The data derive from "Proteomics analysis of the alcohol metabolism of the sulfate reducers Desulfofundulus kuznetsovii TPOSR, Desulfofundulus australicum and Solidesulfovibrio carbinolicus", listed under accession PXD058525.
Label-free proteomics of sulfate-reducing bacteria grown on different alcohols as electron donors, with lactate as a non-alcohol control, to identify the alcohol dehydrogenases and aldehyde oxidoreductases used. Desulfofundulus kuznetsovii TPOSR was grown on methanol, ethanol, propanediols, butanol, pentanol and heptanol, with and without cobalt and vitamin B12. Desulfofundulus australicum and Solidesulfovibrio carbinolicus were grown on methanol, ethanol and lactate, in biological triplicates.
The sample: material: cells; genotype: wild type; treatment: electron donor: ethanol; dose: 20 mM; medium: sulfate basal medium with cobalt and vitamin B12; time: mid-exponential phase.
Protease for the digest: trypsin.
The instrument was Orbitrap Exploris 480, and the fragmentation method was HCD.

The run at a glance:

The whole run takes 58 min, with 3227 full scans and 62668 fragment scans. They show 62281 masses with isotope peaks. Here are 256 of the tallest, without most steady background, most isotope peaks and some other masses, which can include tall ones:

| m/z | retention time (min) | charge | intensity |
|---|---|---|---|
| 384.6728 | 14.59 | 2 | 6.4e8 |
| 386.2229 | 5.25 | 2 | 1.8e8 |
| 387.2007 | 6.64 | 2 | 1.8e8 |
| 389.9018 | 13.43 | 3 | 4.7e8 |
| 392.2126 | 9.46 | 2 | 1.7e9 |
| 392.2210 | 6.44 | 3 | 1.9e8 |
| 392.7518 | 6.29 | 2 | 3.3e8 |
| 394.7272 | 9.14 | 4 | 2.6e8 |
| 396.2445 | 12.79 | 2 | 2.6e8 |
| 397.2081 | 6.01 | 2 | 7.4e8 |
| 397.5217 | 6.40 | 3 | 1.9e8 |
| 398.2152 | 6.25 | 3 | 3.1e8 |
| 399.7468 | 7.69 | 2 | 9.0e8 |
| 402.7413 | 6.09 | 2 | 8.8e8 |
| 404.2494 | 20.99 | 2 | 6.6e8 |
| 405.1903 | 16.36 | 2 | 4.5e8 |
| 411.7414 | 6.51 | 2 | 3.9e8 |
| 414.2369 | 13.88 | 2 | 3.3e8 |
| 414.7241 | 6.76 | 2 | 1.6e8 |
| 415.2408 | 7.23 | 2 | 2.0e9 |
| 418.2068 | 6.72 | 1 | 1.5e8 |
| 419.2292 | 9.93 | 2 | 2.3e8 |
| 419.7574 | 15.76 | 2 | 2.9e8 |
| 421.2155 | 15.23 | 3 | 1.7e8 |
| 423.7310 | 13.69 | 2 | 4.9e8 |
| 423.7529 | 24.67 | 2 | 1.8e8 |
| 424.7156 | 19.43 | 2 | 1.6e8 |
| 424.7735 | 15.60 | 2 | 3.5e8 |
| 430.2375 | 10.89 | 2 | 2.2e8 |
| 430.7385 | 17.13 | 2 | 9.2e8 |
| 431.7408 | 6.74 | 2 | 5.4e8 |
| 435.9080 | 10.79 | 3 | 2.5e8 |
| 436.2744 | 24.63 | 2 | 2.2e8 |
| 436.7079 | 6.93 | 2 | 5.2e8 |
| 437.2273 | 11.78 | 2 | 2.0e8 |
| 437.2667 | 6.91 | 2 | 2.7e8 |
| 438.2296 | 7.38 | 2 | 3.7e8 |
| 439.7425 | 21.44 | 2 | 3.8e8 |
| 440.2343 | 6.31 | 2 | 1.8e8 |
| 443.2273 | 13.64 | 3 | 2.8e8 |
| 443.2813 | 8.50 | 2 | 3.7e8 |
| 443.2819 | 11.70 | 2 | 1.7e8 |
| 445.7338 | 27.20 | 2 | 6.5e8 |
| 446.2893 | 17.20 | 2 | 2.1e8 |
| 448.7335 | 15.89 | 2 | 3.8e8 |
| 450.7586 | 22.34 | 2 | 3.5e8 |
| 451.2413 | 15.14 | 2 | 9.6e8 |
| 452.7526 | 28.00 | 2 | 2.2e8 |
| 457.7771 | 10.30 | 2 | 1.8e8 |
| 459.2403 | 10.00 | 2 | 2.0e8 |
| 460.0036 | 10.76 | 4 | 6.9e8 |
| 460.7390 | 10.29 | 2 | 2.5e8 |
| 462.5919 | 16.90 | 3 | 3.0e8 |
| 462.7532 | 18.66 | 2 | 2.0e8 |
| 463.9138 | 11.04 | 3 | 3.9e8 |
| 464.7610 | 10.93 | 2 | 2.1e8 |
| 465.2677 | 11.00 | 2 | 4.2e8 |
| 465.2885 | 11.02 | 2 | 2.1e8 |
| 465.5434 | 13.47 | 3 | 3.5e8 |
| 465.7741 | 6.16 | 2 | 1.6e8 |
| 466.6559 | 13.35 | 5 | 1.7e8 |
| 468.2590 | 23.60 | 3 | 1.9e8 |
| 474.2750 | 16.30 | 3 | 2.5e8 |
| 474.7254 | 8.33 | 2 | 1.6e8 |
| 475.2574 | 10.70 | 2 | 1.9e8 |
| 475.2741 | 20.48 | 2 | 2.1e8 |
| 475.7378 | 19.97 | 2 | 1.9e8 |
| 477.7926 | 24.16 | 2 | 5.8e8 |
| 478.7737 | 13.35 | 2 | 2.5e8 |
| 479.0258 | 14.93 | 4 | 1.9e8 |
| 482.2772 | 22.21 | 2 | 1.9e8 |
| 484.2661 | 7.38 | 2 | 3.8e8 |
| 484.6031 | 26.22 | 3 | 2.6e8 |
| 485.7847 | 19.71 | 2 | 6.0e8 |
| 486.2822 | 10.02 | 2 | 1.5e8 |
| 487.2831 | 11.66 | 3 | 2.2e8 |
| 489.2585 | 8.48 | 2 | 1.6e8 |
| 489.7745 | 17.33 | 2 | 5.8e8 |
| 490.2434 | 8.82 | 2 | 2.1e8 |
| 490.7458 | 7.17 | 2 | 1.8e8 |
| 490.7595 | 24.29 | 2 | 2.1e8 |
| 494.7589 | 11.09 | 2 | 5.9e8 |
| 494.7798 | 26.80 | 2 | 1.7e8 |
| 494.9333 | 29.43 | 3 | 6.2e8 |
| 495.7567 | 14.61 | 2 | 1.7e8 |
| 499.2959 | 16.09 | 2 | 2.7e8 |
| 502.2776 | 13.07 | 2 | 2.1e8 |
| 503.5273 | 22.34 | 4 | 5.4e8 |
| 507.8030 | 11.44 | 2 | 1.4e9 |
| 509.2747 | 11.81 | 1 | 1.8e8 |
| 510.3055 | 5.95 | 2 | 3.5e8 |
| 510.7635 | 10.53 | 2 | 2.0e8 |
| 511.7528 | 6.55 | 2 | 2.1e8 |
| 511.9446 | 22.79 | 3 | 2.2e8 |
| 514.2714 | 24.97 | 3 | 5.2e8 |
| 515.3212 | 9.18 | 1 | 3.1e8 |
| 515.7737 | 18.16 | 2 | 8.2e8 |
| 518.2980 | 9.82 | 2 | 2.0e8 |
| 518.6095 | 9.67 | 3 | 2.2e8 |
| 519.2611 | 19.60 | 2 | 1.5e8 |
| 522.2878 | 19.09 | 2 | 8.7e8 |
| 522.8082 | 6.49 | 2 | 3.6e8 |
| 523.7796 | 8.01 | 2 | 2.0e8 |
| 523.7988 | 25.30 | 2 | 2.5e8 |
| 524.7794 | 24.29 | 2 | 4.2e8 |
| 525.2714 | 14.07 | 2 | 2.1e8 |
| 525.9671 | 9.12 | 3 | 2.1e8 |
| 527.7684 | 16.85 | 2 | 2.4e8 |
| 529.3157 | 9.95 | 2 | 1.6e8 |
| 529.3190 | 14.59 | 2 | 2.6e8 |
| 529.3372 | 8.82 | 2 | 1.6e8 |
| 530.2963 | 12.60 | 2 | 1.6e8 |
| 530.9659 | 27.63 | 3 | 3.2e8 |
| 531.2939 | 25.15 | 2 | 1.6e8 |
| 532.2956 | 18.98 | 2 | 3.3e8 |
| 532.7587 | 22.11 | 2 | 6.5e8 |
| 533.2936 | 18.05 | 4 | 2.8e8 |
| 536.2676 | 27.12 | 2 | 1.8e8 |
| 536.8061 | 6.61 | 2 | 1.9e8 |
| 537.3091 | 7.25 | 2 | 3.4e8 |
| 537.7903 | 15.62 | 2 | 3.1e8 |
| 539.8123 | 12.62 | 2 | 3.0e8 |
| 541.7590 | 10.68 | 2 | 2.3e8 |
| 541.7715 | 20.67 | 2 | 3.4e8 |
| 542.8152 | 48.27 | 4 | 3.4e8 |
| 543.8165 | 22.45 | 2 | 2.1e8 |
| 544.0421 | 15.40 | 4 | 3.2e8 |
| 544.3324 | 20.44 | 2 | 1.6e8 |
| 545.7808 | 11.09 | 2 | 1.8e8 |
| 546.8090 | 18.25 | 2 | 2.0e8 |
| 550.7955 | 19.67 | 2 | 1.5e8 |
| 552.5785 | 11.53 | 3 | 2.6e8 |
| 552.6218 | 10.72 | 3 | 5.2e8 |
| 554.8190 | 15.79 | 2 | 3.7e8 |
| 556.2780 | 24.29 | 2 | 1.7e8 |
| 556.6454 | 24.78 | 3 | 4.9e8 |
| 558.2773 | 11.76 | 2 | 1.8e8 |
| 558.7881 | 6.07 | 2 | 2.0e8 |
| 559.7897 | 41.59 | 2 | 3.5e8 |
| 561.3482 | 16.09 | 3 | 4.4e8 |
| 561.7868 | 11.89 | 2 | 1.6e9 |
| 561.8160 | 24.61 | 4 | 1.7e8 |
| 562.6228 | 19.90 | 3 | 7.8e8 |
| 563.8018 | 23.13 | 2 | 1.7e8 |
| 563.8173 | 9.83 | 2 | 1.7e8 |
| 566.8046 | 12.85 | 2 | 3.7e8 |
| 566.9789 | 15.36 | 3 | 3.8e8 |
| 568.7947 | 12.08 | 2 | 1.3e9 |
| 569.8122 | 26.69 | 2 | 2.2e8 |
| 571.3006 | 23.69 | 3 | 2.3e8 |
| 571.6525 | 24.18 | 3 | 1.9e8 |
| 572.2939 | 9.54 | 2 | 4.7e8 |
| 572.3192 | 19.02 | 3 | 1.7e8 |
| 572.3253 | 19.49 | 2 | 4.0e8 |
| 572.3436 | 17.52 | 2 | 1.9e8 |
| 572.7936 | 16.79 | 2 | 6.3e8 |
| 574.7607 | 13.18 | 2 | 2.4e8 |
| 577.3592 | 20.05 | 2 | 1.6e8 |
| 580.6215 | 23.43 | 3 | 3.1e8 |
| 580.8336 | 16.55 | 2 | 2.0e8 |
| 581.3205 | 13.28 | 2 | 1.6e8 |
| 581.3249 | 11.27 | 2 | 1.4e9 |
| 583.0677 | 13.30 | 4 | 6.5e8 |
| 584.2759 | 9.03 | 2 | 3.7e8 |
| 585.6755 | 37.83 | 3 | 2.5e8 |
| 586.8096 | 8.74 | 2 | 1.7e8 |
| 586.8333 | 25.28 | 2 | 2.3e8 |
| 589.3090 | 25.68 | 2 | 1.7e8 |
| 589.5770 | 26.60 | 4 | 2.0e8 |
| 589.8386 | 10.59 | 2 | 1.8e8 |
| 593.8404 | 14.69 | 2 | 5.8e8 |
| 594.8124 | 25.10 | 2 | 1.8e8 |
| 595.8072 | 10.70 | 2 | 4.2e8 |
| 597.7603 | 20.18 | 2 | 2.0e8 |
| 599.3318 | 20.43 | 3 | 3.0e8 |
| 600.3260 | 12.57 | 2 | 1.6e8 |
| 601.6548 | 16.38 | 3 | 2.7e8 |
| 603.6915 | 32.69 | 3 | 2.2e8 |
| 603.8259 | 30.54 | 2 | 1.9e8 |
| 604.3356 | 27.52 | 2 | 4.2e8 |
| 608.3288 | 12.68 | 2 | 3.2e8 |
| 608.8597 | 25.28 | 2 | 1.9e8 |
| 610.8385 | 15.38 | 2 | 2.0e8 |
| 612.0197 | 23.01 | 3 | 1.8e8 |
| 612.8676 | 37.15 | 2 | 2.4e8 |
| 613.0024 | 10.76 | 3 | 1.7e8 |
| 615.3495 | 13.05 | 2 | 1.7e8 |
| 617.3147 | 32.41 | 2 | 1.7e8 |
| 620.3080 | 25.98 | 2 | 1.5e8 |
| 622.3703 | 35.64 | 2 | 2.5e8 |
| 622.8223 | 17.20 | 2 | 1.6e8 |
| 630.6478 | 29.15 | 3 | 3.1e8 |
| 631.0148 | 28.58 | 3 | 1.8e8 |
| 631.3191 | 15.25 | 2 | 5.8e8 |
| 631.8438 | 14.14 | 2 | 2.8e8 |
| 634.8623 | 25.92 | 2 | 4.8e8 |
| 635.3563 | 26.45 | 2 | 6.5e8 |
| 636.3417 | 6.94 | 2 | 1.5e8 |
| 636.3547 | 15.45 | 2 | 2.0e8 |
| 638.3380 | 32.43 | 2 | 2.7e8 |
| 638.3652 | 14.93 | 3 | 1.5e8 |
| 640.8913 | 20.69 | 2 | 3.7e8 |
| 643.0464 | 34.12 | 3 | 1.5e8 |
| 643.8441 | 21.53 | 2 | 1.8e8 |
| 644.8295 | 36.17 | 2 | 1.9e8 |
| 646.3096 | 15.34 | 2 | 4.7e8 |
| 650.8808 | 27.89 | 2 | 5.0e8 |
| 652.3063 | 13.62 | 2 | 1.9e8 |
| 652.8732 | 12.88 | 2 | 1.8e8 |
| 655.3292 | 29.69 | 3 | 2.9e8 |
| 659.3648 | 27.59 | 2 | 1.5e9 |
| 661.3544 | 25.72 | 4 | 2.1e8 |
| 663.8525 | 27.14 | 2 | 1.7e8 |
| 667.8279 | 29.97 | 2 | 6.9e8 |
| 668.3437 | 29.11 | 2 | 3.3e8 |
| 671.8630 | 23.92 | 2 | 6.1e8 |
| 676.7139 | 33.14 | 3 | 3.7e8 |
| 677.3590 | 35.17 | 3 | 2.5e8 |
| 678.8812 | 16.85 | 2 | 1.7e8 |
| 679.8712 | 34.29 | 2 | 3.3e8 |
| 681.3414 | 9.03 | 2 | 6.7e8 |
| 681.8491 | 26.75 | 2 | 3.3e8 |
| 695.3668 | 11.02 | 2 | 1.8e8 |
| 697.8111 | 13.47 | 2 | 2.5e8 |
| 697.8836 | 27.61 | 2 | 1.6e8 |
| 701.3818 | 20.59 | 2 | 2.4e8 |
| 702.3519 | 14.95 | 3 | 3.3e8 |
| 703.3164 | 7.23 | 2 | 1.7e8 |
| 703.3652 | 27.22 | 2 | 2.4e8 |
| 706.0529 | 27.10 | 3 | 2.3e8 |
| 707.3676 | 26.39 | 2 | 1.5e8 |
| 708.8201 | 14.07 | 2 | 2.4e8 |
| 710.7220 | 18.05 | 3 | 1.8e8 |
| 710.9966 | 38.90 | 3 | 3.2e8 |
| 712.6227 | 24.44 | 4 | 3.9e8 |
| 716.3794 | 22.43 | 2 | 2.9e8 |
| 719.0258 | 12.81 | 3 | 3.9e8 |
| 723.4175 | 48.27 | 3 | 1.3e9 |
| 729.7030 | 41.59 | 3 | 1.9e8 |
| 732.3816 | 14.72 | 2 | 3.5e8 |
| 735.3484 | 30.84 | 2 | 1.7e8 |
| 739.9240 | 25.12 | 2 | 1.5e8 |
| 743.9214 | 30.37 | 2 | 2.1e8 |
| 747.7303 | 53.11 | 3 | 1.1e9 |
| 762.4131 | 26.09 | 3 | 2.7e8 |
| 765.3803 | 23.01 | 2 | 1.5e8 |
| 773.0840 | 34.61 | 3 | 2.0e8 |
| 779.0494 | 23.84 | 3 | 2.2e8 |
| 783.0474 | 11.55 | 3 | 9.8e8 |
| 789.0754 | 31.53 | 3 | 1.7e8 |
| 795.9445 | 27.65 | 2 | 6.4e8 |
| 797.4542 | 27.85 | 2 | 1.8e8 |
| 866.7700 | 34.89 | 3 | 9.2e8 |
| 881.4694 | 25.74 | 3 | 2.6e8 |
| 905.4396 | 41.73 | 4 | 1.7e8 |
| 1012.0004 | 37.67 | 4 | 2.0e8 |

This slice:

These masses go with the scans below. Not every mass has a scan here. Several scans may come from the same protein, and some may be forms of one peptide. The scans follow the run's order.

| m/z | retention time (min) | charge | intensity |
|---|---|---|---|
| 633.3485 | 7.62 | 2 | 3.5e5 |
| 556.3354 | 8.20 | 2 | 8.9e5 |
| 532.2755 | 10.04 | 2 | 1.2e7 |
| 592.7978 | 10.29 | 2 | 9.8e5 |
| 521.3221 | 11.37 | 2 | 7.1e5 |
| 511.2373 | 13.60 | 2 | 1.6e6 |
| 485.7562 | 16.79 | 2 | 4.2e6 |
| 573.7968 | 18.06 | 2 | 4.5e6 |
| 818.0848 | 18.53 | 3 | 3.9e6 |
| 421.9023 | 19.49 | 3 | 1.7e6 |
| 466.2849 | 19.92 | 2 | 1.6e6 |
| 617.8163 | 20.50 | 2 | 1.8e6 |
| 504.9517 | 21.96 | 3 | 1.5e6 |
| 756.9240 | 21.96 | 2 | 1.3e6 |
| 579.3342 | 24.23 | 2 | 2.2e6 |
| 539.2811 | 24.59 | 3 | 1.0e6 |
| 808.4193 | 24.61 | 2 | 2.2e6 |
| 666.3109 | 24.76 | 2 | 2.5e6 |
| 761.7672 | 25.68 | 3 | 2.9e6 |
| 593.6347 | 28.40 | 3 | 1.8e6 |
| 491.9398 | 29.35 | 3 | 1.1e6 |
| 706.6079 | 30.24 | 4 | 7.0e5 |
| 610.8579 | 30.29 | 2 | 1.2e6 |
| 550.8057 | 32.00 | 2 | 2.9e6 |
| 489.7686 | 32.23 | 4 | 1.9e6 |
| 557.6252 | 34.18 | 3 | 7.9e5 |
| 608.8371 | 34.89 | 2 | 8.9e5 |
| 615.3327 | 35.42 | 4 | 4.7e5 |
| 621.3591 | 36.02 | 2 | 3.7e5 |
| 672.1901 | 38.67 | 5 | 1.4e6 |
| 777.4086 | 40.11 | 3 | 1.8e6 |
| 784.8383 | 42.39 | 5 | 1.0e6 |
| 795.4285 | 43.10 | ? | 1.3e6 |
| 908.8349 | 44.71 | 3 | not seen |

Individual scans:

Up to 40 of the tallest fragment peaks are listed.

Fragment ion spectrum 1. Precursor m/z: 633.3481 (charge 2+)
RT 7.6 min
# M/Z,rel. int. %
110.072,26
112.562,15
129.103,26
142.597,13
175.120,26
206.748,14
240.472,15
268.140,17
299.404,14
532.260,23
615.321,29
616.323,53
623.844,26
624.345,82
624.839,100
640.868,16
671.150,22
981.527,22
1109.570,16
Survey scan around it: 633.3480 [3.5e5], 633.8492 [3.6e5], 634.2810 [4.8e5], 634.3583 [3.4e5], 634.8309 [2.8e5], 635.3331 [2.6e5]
Potential peptides: unidentified

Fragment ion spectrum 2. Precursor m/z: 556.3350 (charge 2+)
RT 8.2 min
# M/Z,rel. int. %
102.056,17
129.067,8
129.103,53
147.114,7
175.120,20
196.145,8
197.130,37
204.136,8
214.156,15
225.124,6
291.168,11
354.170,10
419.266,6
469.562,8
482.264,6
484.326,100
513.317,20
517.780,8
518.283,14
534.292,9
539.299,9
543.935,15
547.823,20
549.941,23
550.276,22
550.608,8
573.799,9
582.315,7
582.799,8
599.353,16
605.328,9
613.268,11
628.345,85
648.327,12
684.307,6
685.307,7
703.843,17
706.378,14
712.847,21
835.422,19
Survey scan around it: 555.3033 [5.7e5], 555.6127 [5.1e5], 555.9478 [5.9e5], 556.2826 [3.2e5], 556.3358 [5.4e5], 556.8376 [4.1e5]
Potential peptides:
* RIKDDPVLR (prob. 0.90)
Peak labels:
175.120: y1
484.326: y4
513.317: b4
547.823: parent-17^2
599.353: y5
628.345: b5
Probably mixed in: QIEMEAKETADKSGK [z=3] - y1 147.114, y2 204.136, y3 291.168, y4 419.266, y5 534.292, y6 605.328, y7 706.378, y8 835.422

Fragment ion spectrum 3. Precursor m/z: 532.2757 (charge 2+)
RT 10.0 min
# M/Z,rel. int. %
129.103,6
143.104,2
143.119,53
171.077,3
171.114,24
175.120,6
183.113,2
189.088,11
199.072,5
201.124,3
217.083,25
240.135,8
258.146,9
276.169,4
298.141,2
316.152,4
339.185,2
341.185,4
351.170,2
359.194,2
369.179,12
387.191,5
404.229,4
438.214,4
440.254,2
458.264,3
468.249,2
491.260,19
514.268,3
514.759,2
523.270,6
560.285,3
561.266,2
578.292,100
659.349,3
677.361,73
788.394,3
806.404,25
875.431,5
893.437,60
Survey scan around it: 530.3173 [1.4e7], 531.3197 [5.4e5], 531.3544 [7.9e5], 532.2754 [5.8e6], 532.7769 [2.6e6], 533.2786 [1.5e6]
Potential peptides:
* GLSEVSSQTR (prob. 0.99)
Peak labels:
143.119: a2
171.114: b2
175.120: y1
183.113: internal-LS-18
189.088: internal-SE-28
199.072: internal-SE-18
201.124: internal-LS
217.083: internal-SE
240.135: b3-18
258.146: b3
276.169: y2
298.141: internal-SEV-18
316.152: internal-SEV
339.185: y6^2
359.194: a4
369.179: b4-18
387.191: b4
404.229: y3
438.214: y8-18^2
468.249: b5-18
491.260: y4
523.270: parent-18^2
560.285: y5-18
561.266: y5-17
578.292: y5
659.349: y6-18
677.361: y6
806.404: y7
875.431: y8-18
893.437: y8

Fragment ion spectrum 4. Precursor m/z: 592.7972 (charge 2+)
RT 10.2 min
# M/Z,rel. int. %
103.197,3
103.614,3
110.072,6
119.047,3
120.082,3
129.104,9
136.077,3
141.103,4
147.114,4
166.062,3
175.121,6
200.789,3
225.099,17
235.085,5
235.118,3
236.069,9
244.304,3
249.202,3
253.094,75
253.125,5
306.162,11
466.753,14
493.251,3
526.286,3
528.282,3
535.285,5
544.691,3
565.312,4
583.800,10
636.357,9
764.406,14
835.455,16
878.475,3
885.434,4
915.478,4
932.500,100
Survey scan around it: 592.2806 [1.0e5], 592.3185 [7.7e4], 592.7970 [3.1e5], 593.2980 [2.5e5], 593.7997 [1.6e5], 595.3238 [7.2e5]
Potential peptides:
* DHPAQATAFAR (prob. 0.99)
Peak labels:
110.072: imm(H)
120.082: imm(F)
175.121: y1
225.099: a2
235.085: b2-18
235.118: internal-HP
253.094: b2
466.753: y9^2
526.286: y10-18^2
535.285: y10^2
565.312: y5
583.800: parent-18^2
636.357: y6
764.406: y7
835.455: y8
915.478: y9-17
932.500: y9

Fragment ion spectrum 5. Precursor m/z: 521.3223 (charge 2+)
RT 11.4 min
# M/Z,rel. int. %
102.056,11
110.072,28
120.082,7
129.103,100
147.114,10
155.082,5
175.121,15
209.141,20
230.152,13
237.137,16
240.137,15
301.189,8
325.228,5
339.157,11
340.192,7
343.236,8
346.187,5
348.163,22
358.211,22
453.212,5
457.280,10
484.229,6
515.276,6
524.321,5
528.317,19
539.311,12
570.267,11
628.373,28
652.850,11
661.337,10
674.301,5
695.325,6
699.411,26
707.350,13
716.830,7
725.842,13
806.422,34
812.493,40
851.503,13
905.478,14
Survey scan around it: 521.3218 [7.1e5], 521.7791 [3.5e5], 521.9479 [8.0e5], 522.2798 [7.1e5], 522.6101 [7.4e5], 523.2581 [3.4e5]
Potential peptides:
* TKLAPELAAK (prob. 0.90)
Peak labels:
102.056: imm(E)
129.103: y1-18
147.114: y1
230.152: b2
325.228: b3-18
340.192: internal-PEL
343.236: b3
628.373: y6
699.411: y7
812.493: y8

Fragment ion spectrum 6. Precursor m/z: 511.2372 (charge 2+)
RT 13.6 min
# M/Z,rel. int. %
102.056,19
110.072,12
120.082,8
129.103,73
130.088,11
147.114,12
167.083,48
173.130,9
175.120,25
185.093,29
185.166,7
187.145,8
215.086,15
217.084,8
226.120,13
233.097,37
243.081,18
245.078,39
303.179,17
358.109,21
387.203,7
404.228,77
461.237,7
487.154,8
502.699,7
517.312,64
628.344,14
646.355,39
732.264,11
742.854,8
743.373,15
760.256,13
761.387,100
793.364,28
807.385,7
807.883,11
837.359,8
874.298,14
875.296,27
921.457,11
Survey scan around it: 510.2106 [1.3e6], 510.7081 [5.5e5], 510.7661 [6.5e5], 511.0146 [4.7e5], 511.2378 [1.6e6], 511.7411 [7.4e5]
Potential peptides:
* EMDELTQR (prob. 0.99)
Peak labels:
102.056: a1
175.120: y1
217.084: internal-DE-28
233.097: a2
243.081: b2-18
245.078: internal-DE
303.179: y2
358.109: b3-18
387.203: y3-17
404.228: y3
487.154: b4-18
517.312: y4
628.344: y5-18
646.355: y5
743.373: y6-18
761.387: y6

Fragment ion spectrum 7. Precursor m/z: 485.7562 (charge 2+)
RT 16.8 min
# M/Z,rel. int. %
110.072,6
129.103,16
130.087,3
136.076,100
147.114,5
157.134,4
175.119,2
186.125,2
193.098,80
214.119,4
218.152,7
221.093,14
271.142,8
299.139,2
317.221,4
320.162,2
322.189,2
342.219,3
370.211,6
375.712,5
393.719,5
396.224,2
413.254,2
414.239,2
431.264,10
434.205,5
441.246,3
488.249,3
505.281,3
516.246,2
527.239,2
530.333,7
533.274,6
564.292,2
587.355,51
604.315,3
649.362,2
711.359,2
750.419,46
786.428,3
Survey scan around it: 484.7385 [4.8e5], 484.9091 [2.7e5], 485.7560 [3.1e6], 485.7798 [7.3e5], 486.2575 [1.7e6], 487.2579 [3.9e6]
Potential peptides:
* GYYGVNVAK (prob. 0.99)
Peak labels:
129.103: y1-18
130.087: y1-17
136.076: imm(Y)
147.114: y1
186.125: internal-VN-28
193.098: a2
214.119: internal-VN
218.152: y2
221.093: b2
271.142: internal-GVN
317.221: y3
320.162: internal-YGV
370.211: internal-GVNV
375.712: y7^2
413.254: y4-18
414.239: y4-17
431.264: y4
434.205: internal-YGVN
530.333: y5
587.355: y6
750.419: y7

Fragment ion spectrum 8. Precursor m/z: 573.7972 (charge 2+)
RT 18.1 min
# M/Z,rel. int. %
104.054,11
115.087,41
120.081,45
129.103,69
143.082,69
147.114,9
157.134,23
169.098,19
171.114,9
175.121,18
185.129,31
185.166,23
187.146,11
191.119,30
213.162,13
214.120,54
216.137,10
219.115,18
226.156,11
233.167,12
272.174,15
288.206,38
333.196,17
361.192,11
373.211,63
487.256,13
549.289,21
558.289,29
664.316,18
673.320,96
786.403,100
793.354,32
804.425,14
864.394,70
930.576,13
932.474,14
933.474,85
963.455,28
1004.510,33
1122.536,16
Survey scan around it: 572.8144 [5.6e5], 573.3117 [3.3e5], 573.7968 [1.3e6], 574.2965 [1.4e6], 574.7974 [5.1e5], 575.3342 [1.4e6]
Potential peptides:
* AAAFIDANPEK (prob. 0.99)
Peak labels:
115.087: a2
120.081: imm(F)
129.103: y1-18
143.082: b2
147.114: y1
191.119: internal-AF-28
214.120: b3
219.115: internal-AF
333.196: a4
361.192: b4
373.211: y3
487.256: y4
558.289: y5
673.320: y6
786.403: y7
933.474: y8
1004.510: y9

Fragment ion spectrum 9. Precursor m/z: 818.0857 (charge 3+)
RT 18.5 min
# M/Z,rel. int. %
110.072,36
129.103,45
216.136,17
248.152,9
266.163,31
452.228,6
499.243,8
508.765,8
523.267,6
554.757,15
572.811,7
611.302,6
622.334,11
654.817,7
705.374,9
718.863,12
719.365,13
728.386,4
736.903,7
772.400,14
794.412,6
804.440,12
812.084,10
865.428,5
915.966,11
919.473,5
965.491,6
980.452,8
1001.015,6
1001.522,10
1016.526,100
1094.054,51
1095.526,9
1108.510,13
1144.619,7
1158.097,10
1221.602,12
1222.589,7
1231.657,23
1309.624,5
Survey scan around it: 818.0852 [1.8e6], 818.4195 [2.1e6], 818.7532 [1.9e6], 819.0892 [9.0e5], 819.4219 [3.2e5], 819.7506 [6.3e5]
Potential peptides:
* HKGEAVGADDQISKPDVSQLAMR (prob. 0.99)
Peak labels:
110.072: imm(H)
216.136: internal-SK
248.152: b2-18
266.163: b2
452.228: b4
508.765: y9^2
523.267: b5
554.757: b11^2
572.811: y10^2
611.302: b12^2
622.334: b6
654.817: b13^2
705.374: y6
718.863: b14^2
719.365: b14^2 13C
728.386: y13-17^2
736.903: y13^2
772.400: y22^3
794.412: y14^2
804.440: y7
812.084: parent-18^3
865.428: b9
915.966: y17^2
919.473: y8
965.491: y18^2
980.452: b10
1001.015: y19^2
1001.522: y19^2 13C
1016.526: y9
1094.054: y21^2
1108.510: b11
1144.619: y10
1158.097: y22^2
1221.602: b12
1231.657: y11

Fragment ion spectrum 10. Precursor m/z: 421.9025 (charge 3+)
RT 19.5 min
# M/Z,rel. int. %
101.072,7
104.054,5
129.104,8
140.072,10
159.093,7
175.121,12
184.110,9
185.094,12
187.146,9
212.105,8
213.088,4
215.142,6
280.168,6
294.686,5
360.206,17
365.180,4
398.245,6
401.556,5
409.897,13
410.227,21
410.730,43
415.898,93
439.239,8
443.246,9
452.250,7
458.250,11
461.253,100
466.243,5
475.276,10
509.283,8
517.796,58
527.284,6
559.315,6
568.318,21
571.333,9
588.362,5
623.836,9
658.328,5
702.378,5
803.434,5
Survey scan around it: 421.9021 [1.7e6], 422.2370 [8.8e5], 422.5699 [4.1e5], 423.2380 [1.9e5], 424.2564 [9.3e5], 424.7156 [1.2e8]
Potential peptides:
* QTLTTMLSGRR (prob. 0.99)
Peak labels:
101.072: a1
104.054: imm(M)
175.121: y1
187.146: internal-TL-28
212.105: b2-18
213.088: b2-17
215.142: internal-TL
294.686: y5^2
360.206: y6^2
410.730: y7^2
415.898: parent-18^3
452.250: y8-18^2
458.250: y4-17
461.253: y8^2
475.276: y4
509.283: y9-17^2
517.796: y9^2
527.284: b5-18
559.315: y10-18^2
568.318: y10^2
571.333: y5-17
588.362: y5
658.328: b6-18
702.378: y6-17
803.434: y7-17

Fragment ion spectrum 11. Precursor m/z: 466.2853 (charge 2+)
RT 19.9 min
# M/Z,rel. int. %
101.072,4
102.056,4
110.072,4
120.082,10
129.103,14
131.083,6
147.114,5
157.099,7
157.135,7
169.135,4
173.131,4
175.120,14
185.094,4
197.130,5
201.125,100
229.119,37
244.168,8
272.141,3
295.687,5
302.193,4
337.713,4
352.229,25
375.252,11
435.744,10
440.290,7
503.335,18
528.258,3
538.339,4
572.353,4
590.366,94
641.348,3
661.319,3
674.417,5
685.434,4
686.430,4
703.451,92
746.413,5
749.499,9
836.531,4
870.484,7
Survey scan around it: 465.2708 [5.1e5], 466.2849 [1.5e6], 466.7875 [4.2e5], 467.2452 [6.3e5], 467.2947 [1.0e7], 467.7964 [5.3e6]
Potential peptides:
* DIISSLKR (prob. 0.98)
Peak labels:
175.120: y1
201.125: a2
229.119: b2
295.687: y5^2
352.229: y6^2
503.335: y4
572.353: y5-18
590.366: y5
685.434: y6-18
686.430: y6-17
703.451: y6

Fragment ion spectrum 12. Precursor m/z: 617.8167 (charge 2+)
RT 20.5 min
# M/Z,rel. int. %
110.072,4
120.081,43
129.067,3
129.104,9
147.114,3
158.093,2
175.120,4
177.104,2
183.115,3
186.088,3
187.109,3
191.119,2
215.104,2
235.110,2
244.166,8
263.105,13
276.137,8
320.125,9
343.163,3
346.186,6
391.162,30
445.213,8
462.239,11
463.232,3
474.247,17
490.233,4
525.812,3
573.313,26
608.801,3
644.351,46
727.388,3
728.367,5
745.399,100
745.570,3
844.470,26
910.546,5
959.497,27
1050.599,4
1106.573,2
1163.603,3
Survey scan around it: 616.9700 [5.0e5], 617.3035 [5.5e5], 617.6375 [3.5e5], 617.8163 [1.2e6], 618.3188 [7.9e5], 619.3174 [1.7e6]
Potential peptides:
* AGFDVTAVQNGR (prob. 0.99)
Peak labels:
120.081: imm(F)
129.067: b2
158.093: y1-17
175.120: y1
187.109: internal-DV-28
215.104: internal-DV
235.110: internal-FD-28
263.105: internal-FD
276.137: b3
320.125: internal-GFD
346.186: y3
391.162: b4
462.239: a5
474.247: y4
490.233: b5
573.313: y5
644.351: y6
727.388: y7-18
728.367: y7-17
745.399: y7
844.470: y8
959.497: y9
1106.573: y10

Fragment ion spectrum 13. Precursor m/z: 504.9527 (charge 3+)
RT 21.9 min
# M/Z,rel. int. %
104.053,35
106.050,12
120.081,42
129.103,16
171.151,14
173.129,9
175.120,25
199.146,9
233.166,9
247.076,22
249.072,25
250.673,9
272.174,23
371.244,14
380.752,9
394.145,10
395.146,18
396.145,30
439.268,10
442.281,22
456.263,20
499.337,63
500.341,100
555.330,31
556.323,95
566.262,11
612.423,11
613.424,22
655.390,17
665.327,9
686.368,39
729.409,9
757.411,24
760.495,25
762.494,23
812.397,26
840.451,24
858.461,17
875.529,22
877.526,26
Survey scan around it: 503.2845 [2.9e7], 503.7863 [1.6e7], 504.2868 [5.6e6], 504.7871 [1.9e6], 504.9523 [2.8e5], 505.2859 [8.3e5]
Potential peptides:
* RLEVGMATVNAVPR (prob. 0.99)
Peak labels:
104.053: imm(M)
175.120: y1
272.174: y2
371.244: y3
442.281: y4
555.330: b5
556.323: y5
655.390: y6
686.368: b6
757.411: b7
840.451: b8-18
858.461: b8

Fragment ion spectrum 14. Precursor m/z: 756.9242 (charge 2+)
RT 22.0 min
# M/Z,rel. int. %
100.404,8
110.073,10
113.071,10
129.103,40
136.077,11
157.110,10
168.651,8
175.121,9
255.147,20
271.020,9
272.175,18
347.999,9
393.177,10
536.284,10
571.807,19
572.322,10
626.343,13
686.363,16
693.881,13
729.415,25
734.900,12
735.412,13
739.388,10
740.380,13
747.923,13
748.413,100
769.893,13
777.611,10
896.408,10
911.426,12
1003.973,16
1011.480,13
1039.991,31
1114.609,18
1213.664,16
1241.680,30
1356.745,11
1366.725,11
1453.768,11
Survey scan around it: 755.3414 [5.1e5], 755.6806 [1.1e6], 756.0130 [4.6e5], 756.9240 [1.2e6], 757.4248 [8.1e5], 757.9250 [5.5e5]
Same neutral mass as scan 13, in a different charge state and at about the same time. Recurring here: scan 13's b6, y1 and y2.
Potential peptides:
* RLEVGMATVNAVPR (prob. 0.99)
Peak labels:
157.110: y1-18
175.121: y1
255.147: y2-17
272.175: y2
536.284: b10^2
571.807: b11^2
686.363: b6
739.388: b7-18
740.380: b7-17
747.923: parent-18^2
748.413: parent-17^2
1114.609: y11
1241.680: b12
1356.745: y13

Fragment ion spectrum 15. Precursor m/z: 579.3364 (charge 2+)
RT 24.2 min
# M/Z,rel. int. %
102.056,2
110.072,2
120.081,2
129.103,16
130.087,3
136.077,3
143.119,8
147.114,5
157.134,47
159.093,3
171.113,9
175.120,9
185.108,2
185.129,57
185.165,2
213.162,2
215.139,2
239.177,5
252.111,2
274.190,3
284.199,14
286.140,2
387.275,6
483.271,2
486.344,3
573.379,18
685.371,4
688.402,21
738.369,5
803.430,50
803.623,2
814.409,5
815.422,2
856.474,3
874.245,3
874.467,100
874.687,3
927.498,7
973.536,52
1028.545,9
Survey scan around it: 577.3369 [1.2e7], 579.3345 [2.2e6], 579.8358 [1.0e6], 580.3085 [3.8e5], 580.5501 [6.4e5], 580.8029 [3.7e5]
Potential peptides:
* ALVADDSVLVR (prob. 0.99)
Peak labels:
143.119: internal-VA-28
157.134: a2
171.113: internal-VA
175.120: y1
185.129: b2
185.165: internal-LV-28
213.162: internal-LV
274.190: y2
284.199: b3
286.140: internal-VAD
387.275: y3
486.344: y4
573.379: y5
688.402: y6
803.430: y7
874.467: y8
973.536: y9

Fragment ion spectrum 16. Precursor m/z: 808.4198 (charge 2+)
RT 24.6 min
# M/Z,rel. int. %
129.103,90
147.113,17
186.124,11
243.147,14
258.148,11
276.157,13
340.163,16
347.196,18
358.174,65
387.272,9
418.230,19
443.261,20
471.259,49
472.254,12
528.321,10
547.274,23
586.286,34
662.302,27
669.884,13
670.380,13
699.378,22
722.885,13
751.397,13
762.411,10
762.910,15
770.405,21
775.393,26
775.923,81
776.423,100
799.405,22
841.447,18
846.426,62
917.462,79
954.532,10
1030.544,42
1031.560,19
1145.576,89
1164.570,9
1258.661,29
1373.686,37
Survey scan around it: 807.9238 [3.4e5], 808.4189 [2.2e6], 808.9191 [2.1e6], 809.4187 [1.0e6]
Potential peptides:
* GGKDIDLAALDEAAEK (prob. 0.99)
Peak labels:
129.103: y1-18
147.113: y1
186.124: internal-GK
243.147: b3
258.148: y2-18
276.157: y2
340.163: b4-18
347.196: y3
358.174: b4
418.230: y4
443.261: a5
471.259: b5
547.274: y5
586.286: b6
662.302: y6
699.378: b7
751.397: y14^2
770.405: b8
775.393: y7
799.405: parent-18^2
841.447: b9
846.426: y8
917.462: y9
954.532: b10
1030.544: y10
1145.576: y11
1258.661: y12
1373.686: y13

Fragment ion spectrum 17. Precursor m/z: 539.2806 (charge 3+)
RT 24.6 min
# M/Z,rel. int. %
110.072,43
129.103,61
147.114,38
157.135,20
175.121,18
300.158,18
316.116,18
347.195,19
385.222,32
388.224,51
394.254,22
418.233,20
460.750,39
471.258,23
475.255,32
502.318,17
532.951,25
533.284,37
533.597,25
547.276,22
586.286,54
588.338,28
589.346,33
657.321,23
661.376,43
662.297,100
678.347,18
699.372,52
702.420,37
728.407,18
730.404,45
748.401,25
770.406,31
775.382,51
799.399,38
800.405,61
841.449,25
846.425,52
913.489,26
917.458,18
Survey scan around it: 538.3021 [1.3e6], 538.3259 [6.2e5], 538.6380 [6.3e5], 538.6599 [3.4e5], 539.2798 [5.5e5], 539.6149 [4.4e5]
The same neutral mass as scan 16, at another charge and at about the same time. Shared peaks include that scan's y1, y3, y4, y5, y6, y7, y8 and y9.
Potential peptides:
* GGKDIDLAALDEAAEK (prob. 0.99)
Peak labels:
129.103: y1-18
147.114: y1
300.158: internal-DLA
316.116: internal-DEA
347.195: y3
418.233: y4
471.258: b5
533.284: parent-18^3
533.597: parent-17^3
547.276: y5
586.286: b6
662.297: y6
678.347: y13-18^2
699.372: b7
770.406: b8
775.382: y7
841.449: b9
846.425: y8
917.458: y9
Probably mixed in: RIDPTTDLLISPGSK [z=3] - b3 385.222, y4 388.224, y5 475.255, y6 588.338, b7 799.399

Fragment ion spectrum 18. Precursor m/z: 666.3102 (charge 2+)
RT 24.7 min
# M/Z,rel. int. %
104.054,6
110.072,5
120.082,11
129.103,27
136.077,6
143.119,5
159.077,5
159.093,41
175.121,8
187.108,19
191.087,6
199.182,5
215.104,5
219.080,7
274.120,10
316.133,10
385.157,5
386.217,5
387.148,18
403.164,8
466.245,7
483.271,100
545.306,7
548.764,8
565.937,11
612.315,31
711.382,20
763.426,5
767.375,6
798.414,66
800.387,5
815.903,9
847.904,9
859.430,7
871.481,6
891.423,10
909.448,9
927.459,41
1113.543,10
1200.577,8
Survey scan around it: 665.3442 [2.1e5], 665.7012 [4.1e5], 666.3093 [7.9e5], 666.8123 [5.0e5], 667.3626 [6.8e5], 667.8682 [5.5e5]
Potential peptides:
* MSWESVEPPNR (prob. 0.99)
Peak labels:
104.054: imm(M)
159.093: imm(W)
175.121: y1
187.108: internal-SV
191.087: a2
219.080: b2
274.120: internal-SW
316.133: internal-WE
386.217: y3
387.148: b3-18
403.164: internal-SWE
466.245: y4-17
483.271: y4
548.764: y9-17^2
612.315: y5
711.382: y6
798.414: y7
909.448: y8-18
927.459: y8
1113.543: y9
1200.577: y10

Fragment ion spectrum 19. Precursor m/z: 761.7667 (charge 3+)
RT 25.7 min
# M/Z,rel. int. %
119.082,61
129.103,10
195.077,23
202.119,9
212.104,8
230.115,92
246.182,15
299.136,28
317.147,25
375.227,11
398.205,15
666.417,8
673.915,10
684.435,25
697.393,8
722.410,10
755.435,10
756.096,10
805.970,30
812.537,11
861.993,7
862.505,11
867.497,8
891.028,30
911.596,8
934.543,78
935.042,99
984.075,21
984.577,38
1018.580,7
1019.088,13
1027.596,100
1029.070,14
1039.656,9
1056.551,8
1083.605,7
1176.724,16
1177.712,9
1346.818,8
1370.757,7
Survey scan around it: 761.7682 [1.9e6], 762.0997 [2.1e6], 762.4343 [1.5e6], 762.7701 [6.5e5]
Potential peptides:
* TQSVSGITYGLHQVKPLVEVK (prob. 0.99)
Peak labels:
129.103: y1-18
202.119: a2
212.104: b2-18
230.115: b2
246.182: y2
299.136: b3-18
317.147: b3
375.227: y3
398.205: b4-18
666.417: y6-18
673.915: y12^2
684.435: y6
755.435: y13^2
756.096: parent-17^3
805.970: y14^2
812.537: y7
862.505: y15^2
891.028: y16^2
911.596: y8
934.543: y17^2
935.042: y17^2 13C
984.075: y18^2
984.577: y18^2 13C
1018.580: y19-18^2
1019.088: y19-17^2
1027.596: y19^2
1039.656: y9
1176.724: y10
1346.818: y12

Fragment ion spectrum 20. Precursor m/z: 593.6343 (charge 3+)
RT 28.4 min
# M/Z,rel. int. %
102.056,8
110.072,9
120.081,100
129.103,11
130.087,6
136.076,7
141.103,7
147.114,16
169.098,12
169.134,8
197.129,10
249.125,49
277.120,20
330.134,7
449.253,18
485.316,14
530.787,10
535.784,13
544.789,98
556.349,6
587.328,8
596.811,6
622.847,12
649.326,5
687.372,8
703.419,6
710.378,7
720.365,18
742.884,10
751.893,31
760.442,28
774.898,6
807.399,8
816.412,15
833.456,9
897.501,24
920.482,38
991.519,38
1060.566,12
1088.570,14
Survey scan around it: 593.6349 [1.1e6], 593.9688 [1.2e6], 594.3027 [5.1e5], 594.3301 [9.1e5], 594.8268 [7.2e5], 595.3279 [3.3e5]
Potential peptides:
* FEEEALYHGFAPAGIK (prob. 0.99)
Peak labels:
102.056: imm(E)
110.072: imm(H)
120.081: imm(F)
129.103: y1-18
130.087: y1-17
136.076: imm(Y)
141.103: internal-AP-28
147.114: y1
169.098: internal-AP
249.125: a2
277.120: b2
330.134: internal-EEA
449.253: y9^2
485.316: y5
530.787: y10^2
556.349: y6
587.328: y11^2
622.847: y12^2
687.372: y13^2
703.419: y7
742.884: y14-18^2
751.893: y14^2
760.442: y8
816.412: y15^2
897.501: y9
1060.566: y10
Probably mixed in: VPASLAEEIMK [z=2] - b2 197.129, y5 649.326, y6 720.365, y8 920.482, y9 991.519, y10 1088.570

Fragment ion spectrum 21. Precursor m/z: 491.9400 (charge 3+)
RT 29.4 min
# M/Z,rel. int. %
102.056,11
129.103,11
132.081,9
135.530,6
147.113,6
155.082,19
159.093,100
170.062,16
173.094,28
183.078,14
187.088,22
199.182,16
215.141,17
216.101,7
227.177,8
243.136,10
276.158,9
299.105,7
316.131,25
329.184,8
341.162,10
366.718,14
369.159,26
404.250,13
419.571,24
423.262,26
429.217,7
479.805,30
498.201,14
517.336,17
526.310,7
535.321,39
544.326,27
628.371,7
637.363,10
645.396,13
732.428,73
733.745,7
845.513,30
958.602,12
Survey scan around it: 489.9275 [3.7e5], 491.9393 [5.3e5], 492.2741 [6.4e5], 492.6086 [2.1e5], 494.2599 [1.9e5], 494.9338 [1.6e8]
Potential peptides:
* EAWELLSQIKEK (prob. 0.99)
Peak labels:
102.056: a1
129.103: y1-18
147.113: y1
159.093: imm(W)
173.094: a2
183.078: b2-18
199.182: internal-LL-28
215.141: internal-EL-28
216.101: internal-SQ
227.177: internal-LL
243.136: internal-EL
276.158: y2
316.131: internal-WE
329.184: internal-LSQ
366.718: y6^2
369.159: b3-18
404.250: y3
423.262: y7^2
429.217: internal-WEL
479.805: y8^2
498.201: b4-18
517.336: y4
535.321: y9-18^2
544.326: y9^2
628.371: y5-17
637.363: y10^2
645.396: y5
732.428: y6
845.513: y7
958.602: y8

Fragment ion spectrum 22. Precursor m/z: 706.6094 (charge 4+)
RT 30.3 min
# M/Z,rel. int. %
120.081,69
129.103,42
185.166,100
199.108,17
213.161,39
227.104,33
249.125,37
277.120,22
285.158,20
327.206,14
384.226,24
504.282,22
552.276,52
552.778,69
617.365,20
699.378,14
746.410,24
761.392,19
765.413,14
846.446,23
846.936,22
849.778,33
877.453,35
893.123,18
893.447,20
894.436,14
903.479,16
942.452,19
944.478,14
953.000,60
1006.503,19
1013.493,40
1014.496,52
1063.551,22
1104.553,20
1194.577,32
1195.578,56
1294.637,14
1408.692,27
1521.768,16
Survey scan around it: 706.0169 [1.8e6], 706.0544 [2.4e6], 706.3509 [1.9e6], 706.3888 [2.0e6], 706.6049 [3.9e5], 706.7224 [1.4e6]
Potential peptides:
* FEEEALYHGFAPAGIKGLSEVSSQTR (prob. 0.60)
Peak labels:
120.081: imm(F)
249.125: a2
277.120: b2
765.413: y15^2
849.778: y24^3
893.447: y8
1006.503: y9
1063.551: y10
Probably mixed in: FALMHVADGAPEMELSQAAK [z=3] - y5 504.282, y6 617.365, y7 746.410, y8 877.453, b10 1013.493

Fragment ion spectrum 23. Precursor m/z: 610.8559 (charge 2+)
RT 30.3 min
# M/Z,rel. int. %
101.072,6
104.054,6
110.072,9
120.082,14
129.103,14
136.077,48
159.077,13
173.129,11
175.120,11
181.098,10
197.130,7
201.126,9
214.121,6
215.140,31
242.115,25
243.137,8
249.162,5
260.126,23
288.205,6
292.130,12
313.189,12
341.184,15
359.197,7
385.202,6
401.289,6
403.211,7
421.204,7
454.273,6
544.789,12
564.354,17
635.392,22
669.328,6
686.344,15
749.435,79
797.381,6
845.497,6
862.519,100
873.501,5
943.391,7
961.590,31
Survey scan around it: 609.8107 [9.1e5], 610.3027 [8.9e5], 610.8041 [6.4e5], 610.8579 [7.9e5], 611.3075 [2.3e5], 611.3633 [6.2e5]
Potential peptides:
* TGTVLNAYLLR (prob. 0.99)
Peak labels:
136.077: imm(Y)
159.077: b2
173.129: internal-TV-28
175.120: y1
201.126: internal-TV
242.115: b3-18
260.126: b3
288.205: y2
341.184: b4-18
359.197: b4
401.289: y3
454.273: b5-18
564.354: y4
635.392: y5
749.435: y6
845.497: y7-17
862.519: y7
961.590: y8

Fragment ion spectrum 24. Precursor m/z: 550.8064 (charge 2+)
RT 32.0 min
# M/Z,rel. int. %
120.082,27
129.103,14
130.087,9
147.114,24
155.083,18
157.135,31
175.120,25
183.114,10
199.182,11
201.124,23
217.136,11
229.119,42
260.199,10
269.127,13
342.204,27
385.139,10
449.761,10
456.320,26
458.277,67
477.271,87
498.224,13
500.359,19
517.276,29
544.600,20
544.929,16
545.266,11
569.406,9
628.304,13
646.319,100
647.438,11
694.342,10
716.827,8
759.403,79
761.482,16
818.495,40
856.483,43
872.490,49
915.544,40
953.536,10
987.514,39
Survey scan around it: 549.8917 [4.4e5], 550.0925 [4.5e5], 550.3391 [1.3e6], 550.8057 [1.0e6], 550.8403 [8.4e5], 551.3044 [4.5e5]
Potential peptides:
* LDLLENLDR (prob. 0.99)
Peak labels:
175.120: y1
201.124: a2
229.119: b2
342.204: b3
517.276: y4
628.304: y5-18
646.319: y5
759.403: y6
872.490: y7
987.514: y8

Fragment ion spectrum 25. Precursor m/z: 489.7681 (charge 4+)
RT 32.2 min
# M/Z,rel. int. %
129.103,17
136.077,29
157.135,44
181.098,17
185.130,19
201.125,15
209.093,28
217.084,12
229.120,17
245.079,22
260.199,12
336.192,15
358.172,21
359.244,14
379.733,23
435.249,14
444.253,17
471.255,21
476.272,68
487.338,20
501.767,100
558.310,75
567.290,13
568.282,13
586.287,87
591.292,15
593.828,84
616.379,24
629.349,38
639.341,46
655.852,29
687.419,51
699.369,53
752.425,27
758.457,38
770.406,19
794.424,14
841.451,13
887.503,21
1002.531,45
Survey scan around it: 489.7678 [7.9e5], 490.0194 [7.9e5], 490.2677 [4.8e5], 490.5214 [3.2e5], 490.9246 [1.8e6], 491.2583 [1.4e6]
Against scan 16, the neutral mass is about 340.22 Da heavier. The peaks in common include that scan's b4, b5, b6, b7, b8 and b9. Moved by the same mass: that scan's y1 to 487.338 (y4 here), y2 to 616.379 (y5 here), y3 to 687.419 (y6 here), y4 to 758.457 (y7 here), y5 to 887.503 (y8 here).
Potential peptides:
* GGKDIDLAALDEAAEKLAR (prob. 0.99)
Peak labels:
157.135: internal-LA-28
185.130: internal-LA
201.125: internal-DI-28
217.084: internal-DE-28
229.120: internal-DI
245.079: internal-DE
358.172: b4
359.244: y3
379.733: y7^2
435.249: y8-18^2
444.253: y8^2
471.255: b5
487.338: y4
501.767: y9^2
558.310: y10^2
568.282: b6-18
586.287: b6
591.292: b12-17^2
593.828: y11^2
616.379: y5
629.349: y12^2
687.419: y6
699.369: b7
758.457: y7
770.406: b8
841.451: b9
887.503: y8
1002.531: y9

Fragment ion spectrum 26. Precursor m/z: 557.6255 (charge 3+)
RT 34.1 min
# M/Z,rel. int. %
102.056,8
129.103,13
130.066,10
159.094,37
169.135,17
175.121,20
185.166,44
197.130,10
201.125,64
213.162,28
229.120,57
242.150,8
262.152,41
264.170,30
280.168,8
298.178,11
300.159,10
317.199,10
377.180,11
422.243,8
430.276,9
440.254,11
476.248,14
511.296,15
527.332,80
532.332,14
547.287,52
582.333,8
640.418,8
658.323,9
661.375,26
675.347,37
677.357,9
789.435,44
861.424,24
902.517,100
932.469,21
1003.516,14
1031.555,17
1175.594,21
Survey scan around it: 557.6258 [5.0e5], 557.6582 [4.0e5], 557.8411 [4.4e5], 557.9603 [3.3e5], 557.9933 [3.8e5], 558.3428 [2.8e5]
Potential peptides:
* DLAPVTAAAWQAVDSR (prob. 0.99)
Peak labels:
159.094: imm(W)
169.135: internal-PV-28
175.121: y1
197.130: internal-PV
201.125: a2
229.120: b2
262.152: y2
280.168: internal-PVT-18
298.178: internal-PVT
300.159: b3
377.180: y3
440.254: internal-PVTAA
476.248: y4
547.287: y5
658.323: y6-17
675.347: y6
677.357: y13-18^2
861.424: y7
932.469: y8
1003.516: y9
1175.594: y11

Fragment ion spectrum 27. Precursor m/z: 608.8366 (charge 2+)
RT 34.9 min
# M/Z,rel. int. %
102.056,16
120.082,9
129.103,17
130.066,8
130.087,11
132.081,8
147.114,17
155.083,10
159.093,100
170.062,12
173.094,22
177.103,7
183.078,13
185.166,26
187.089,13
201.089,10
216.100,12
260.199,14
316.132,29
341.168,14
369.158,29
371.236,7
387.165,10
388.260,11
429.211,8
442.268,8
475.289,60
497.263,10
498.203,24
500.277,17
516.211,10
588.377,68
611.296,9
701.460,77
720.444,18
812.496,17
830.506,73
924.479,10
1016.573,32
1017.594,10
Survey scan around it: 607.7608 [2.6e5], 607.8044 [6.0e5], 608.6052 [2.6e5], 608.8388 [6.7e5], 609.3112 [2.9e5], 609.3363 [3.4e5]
Compared with scan 21, this peptide measures about 257.14 Da lighter. Shared peaks include scan 21's y1. Shifted by that mass: scan 21's y4 to 260.199 (y2 here), y5 to 388.260 (y3 here), y6 to 475.289 (y4 here), y7 to 588.377 (y5 here), y8 to 701.460 (y6 here).
Potential peptides:
* EAWELLSQIK (prob. 0.99)
Peak labels:
102.056: a1
129.103: y1-18
130.087: y1-17
147.114: y1
159.093: imm(W)
173.094: a2
183.078: b2-18
201.089: b2
216.100: internal-SQ
260.199: y2
316.132: internal-WE
369.158: b3-18
371.236: y3-17
387.165: b3
388.260: y3
442.268: internal-LLSQ
475.289: y4
498.203: b4-18
500.277: y8-17^2
516.211: b4
588.377: y5
611.296: b5-18
701.460: y6
812.496: y7-18
830.506: y7
1016.573: y8

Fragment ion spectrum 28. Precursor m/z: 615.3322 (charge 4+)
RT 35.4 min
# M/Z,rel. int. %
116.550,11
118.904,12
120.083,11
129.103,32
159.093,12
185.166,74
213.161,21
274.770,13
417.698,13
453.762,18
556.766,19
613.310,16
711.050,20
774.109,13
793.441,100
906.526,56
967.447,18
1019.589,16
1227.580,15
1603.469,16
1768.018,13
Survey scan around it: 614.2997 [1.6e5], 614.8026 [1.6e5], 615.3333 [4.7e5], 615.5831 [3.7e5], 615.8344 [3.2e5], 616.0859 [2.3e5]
Potential peptides:
* VLDPSPHAAFGSPYLIGGWFAKK (prob. 0.60)
Peak labels:
120.083: imm(F)
129.103: y1-18
159.093: imm(W)
185.166: a2
213.161: b2
453.762: y8^2
711.050: y20^3
793.441: y7
906.526: y8

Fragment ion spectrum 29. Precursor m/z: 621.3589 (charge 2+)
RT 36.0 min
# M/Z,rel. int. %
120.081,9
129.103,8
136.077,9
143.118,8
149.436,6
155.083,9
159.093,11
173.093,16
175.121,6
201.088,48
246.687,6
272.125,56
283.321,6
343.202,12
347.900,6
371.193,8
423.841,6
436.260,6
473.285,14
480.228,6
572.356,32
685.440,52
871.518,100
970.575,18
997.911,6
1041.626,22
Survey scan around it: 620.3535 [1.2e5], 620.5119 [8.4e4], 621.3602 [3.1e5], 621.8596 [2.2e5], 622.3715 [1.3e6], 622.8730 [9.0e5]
Potential peptides:
* AEAVWLVNALR (prob. 0.99)
Peak labels:
159.093: imm(W)
173.093: a2
175.121: y1
201.088: b2
272.125: b3
343.202: a4
371.193: b4
436.260: y7^2
473.285: y4
572.356: y5
685.440: y6
871.518: y7
970.575: y8
1041.626: y9

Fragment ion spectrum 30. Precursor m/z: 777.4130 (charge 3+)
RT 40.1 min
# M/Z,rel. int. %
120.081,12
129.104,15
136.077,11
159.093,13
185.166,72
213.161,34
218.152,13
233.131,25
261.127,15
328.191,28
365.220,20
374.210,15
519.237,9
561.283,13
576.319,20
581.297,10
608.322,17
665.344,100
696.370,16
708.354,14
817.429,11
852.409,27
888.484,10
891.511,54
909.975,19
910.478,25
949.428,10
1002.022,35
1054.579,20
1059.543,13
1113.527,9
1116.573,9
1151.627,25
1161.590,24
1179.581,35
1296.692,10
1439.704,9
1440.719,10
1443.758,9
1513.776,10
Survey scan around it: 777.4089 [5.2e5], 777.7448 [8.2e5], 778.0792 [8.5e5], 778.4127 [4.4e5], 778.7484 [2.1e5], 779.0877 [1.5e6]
Potential peptides:
* VLDPSPHAAFGSPYLIGGWFAK (prob. 0.99)
Peak labels:
120.081: imm(F)
129.104: y1-18
136.077: imm(Y)
159.093: imm(W)
185.166: a2
213.161: b2
218.152: y2
233.131: internal-PY-28
261.127: internal-PY
328.191: b3
365.220: y3
374.210: internal-PYL
561.283: internal-PSPHAA
576.319: y10^2
581.297: b12-18^2
608.322: y5
665.344: y6
817.429: b8
891.511: y8
909.975: y17^2
910.478: y17^2 13C
1002.022: y19^2
1054.579: y9
1059.543: y20^2
1151.627: y10
1161.590: b12-18
1179.581: b12
1439.704: b14
1440.719: b14 13C
1513.776: y14

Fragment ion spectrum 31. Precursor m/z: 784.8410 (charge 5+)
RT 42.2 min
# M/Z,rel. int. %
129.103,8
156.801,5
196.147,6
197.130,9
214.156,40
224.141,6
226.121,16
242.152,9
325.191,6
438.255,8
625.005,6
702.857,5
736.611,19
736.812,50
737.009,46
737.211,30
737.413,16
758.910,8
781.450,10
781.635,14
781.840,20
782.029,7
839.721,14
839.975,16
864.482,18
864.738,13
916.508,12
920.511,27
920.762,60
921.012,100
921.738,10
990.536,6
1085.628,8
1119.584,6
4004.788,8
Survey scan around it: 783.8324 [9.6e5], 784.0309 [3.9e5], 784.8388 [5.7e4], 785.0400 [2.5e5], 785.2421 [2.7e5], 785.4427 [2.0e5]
Potential peptides: not identified

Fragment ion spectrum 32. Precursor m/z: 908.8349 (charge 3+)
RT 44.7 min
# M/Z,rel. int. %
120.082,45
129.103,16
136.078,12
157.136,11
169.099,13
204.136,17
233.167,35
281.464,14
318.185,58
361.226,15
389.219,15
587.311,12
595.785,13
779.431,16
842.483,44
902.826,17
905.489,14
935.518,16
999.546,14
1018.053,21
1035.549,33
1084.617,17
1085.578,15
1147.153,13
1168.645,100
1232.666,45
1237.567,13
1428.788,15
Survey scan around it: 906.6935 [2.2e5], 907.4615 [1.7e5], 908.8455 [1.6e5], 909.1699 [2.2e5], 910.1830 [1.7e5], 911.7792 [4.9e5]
Potential peptides:
* IFGAPAVAQAALWDKTLEPALGELSR (prob. 0.90)
Peak labels:
120.082: imm(F)
169.099: internal-AP
233.167: a2
318.185: b3
361.226: a4
389.219: b4
842.483: y8
902.826: parent-18^3
935.518: y17^2
999.546: y18^2
1084.617: y10
1168.645: y22^2
1232.666: y24^2
1428.788: y13

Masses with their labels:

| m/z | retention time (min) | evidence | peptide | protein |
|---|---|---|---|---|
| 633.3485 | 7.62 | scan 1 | unknown | - |
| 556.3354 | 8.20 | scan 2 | RIKDDPVLR | Chemotaxis protein CheV (A0A4P6HLS9) |
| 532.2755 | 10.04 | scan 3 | GLSEVSSQTR | Bacteriocin (A0A4P6HJ62) |
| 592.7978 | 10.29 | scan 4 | DHPAQATAFAR | Nitrate ABC transporter substrate-binding protein (A0A4V0YRC9) |
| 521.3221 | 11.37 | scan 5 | TKLAPELAAK | Nitrate ABC transporter substrate-binding protein (A0A4V0YRC9) |
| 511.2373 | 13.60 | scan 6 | EMDELTQR | Phosphatase (A0A4P6HH58) |
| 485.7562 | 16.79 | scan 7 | GYYGVNVAK | Chemotaxis protein CheV (A0A4P6HLS9) |
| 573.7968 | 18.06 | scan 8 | AAAFIDANPEK | Nitrate ABC transporter substrate-binding protein (A0A4V0YRC9) |
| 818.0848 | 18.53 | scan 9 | HKGEAVGADDQISKPDVSQLAMR | Chemotaxis protein CheV (A0A4P6HLS9) |
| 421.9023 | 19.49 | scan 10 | QTLTTMLSGRR | Bacteriocin (A0A4P6HJ62) |
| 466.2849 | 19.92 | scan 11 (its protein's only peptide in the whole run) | DIISSLKR | YitT family protein (A0A4P6HM94) (rests on one peptide) |
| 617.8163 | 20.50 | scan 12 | AGFDVTAVQNGR | Chemotaxis protein CheV (A0A4P6HLS9) |
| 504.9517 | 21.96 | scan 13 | RLEVGMATVNAVPR | NADP-dependent succinic semialdehyde dehydrogenase (A0A4P6HIN1) |
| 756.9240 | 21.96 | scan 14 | RLEVGMATVNAVPR | NADP-dependent succinic semialdehyde dehydrogenase (A0A4P6HIN1) |
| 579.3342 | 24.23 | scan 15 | ALVADDSVLVR | Chemotaxis protein CheV (A0A4P6HLS9) |
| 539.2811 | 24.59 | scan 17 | GGKDIDLAALDEAAEK | Bacteriocin (A0A4P6HJ62) |
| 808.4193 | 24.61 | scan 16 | GGKDIDLAALDEAAEK | Bacteriocin (A0A4P6HJ62) |
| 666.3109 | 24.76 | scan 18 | MSWESVEPPNR | Chemotaxis protein CheV (A0A4P6HLS9) |
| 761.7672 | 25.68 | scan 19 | TQSVSGITYGLHQVKPLVEVK | Bacteriocin (A0A4P6HJ62) |
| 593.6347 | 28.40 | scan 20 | FEEEALYHGFAPAGIK | Bacteriocin (A0A4P6HJ62) |
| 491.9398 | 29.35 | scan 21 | EAWELLSQIKEK | Chemotaxis protein CheV (A0A4P6HLS9) |
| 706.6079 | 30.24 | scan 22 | FEEEALYHGFAPAGIKGLSEVSSQTR (uncertain) | Bacteriocin (A0A4P6HJ62), if the peptide is right |
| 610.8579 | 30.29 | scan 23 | TGTVLNAYLLR | Phosphatase (A0A4P6HH58) |
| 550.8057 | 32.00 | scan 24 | LDLLENLDR | NADP-dependent succinic semialdehyde dehydrogenase (A0A4P6HIN1) |
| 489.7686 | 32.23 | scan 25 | GGKDIDLAALDEAAEKLAR | Bacteriocin (A0A4P6HJ62) |
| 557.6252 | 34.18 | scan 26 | DLAPVTAAAWQAVDSR | Bacteriocin (A0A4P6HJ62) |
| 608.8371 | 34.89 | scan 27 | EAWELLSQIK | Chemotaxis protein CheV (A0A4P6HLS9) |
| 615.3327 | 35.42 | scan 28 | VLDPSPHAAFGSPYLIGGWFAKK (uncertain) | Nitrate ABC transporter substrate-binding protein (A0A4V0YRC9), if the peptide is right |
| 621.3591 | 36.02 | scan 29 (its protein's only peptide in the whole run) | AEAVWLVNALR | pabB (rests on one peptide) |
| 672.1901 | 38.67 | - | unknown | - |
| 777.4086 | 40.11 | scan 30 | VLDPSPHAAFGSPYLIGGWFAK | Nitrate ABC transporter substrate-binding protein (A0A4V0YRC9) |
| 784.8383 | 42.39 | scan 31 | unknown | - |
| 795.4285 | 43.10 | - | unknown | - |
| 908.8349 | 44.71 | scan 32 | IFGAPAVAQAALWDKTLEPALGELSR | Phosphatase (A0A4P6HH58) |

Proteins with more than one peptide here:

- Scans 2, 7, 9, 12, 15, 18, 21 and 27: 8 peptides of Chemotaxis protein CheV (C3Y92_12325, A0A4P6HLS9, Solidesulfovibrio carbinolicus). These scans cover residues 43-51, 127-137, 192-202, 212-235, 267-275 and 292-314 of its 329 residues.
- Scans 3, 10, 16, 17, 19, 20, 25 and 26: 7 peptides of Bacteriocin (C3Y92_07770, A0A4P6HJ62, Solidesulfovibrio carbinolicus). These scans cover residues 7-22, 25-35, 60-80 and 96-140 of its 268 residues. Scan 22 may belong here too.
- Scans 4, 5, 8 and 30: 4 peptides of Nitrate ABC transporter substrate-binding protein (C3Y92_19815, A0A4V0YRC9, Solidesulfovibrio carbinolicus). These scans cover residues 201-222, 228-238, 243-253 and 262-271 of its 314 residues. Scan 28 may belong here too.
- Scans 6, 23 and 32: 3 peptides of Phosphatase (C3Y92_03285, A0A4P6HH58, Solidesulfovibrio carbinolicus). These scans cover residues 104-114, 239-246 and 282-307 of its 349 residues.
- Scans 13, 14 and 24: 2 peptides of NADP-dependent succinic semialdehyde dehydrogenase (C3Y92_02955, A0A4P6HIN1, Solidesulfovibrio carbinolicus). These scans cover residues 306-314 and 404-417 of its 455 residues.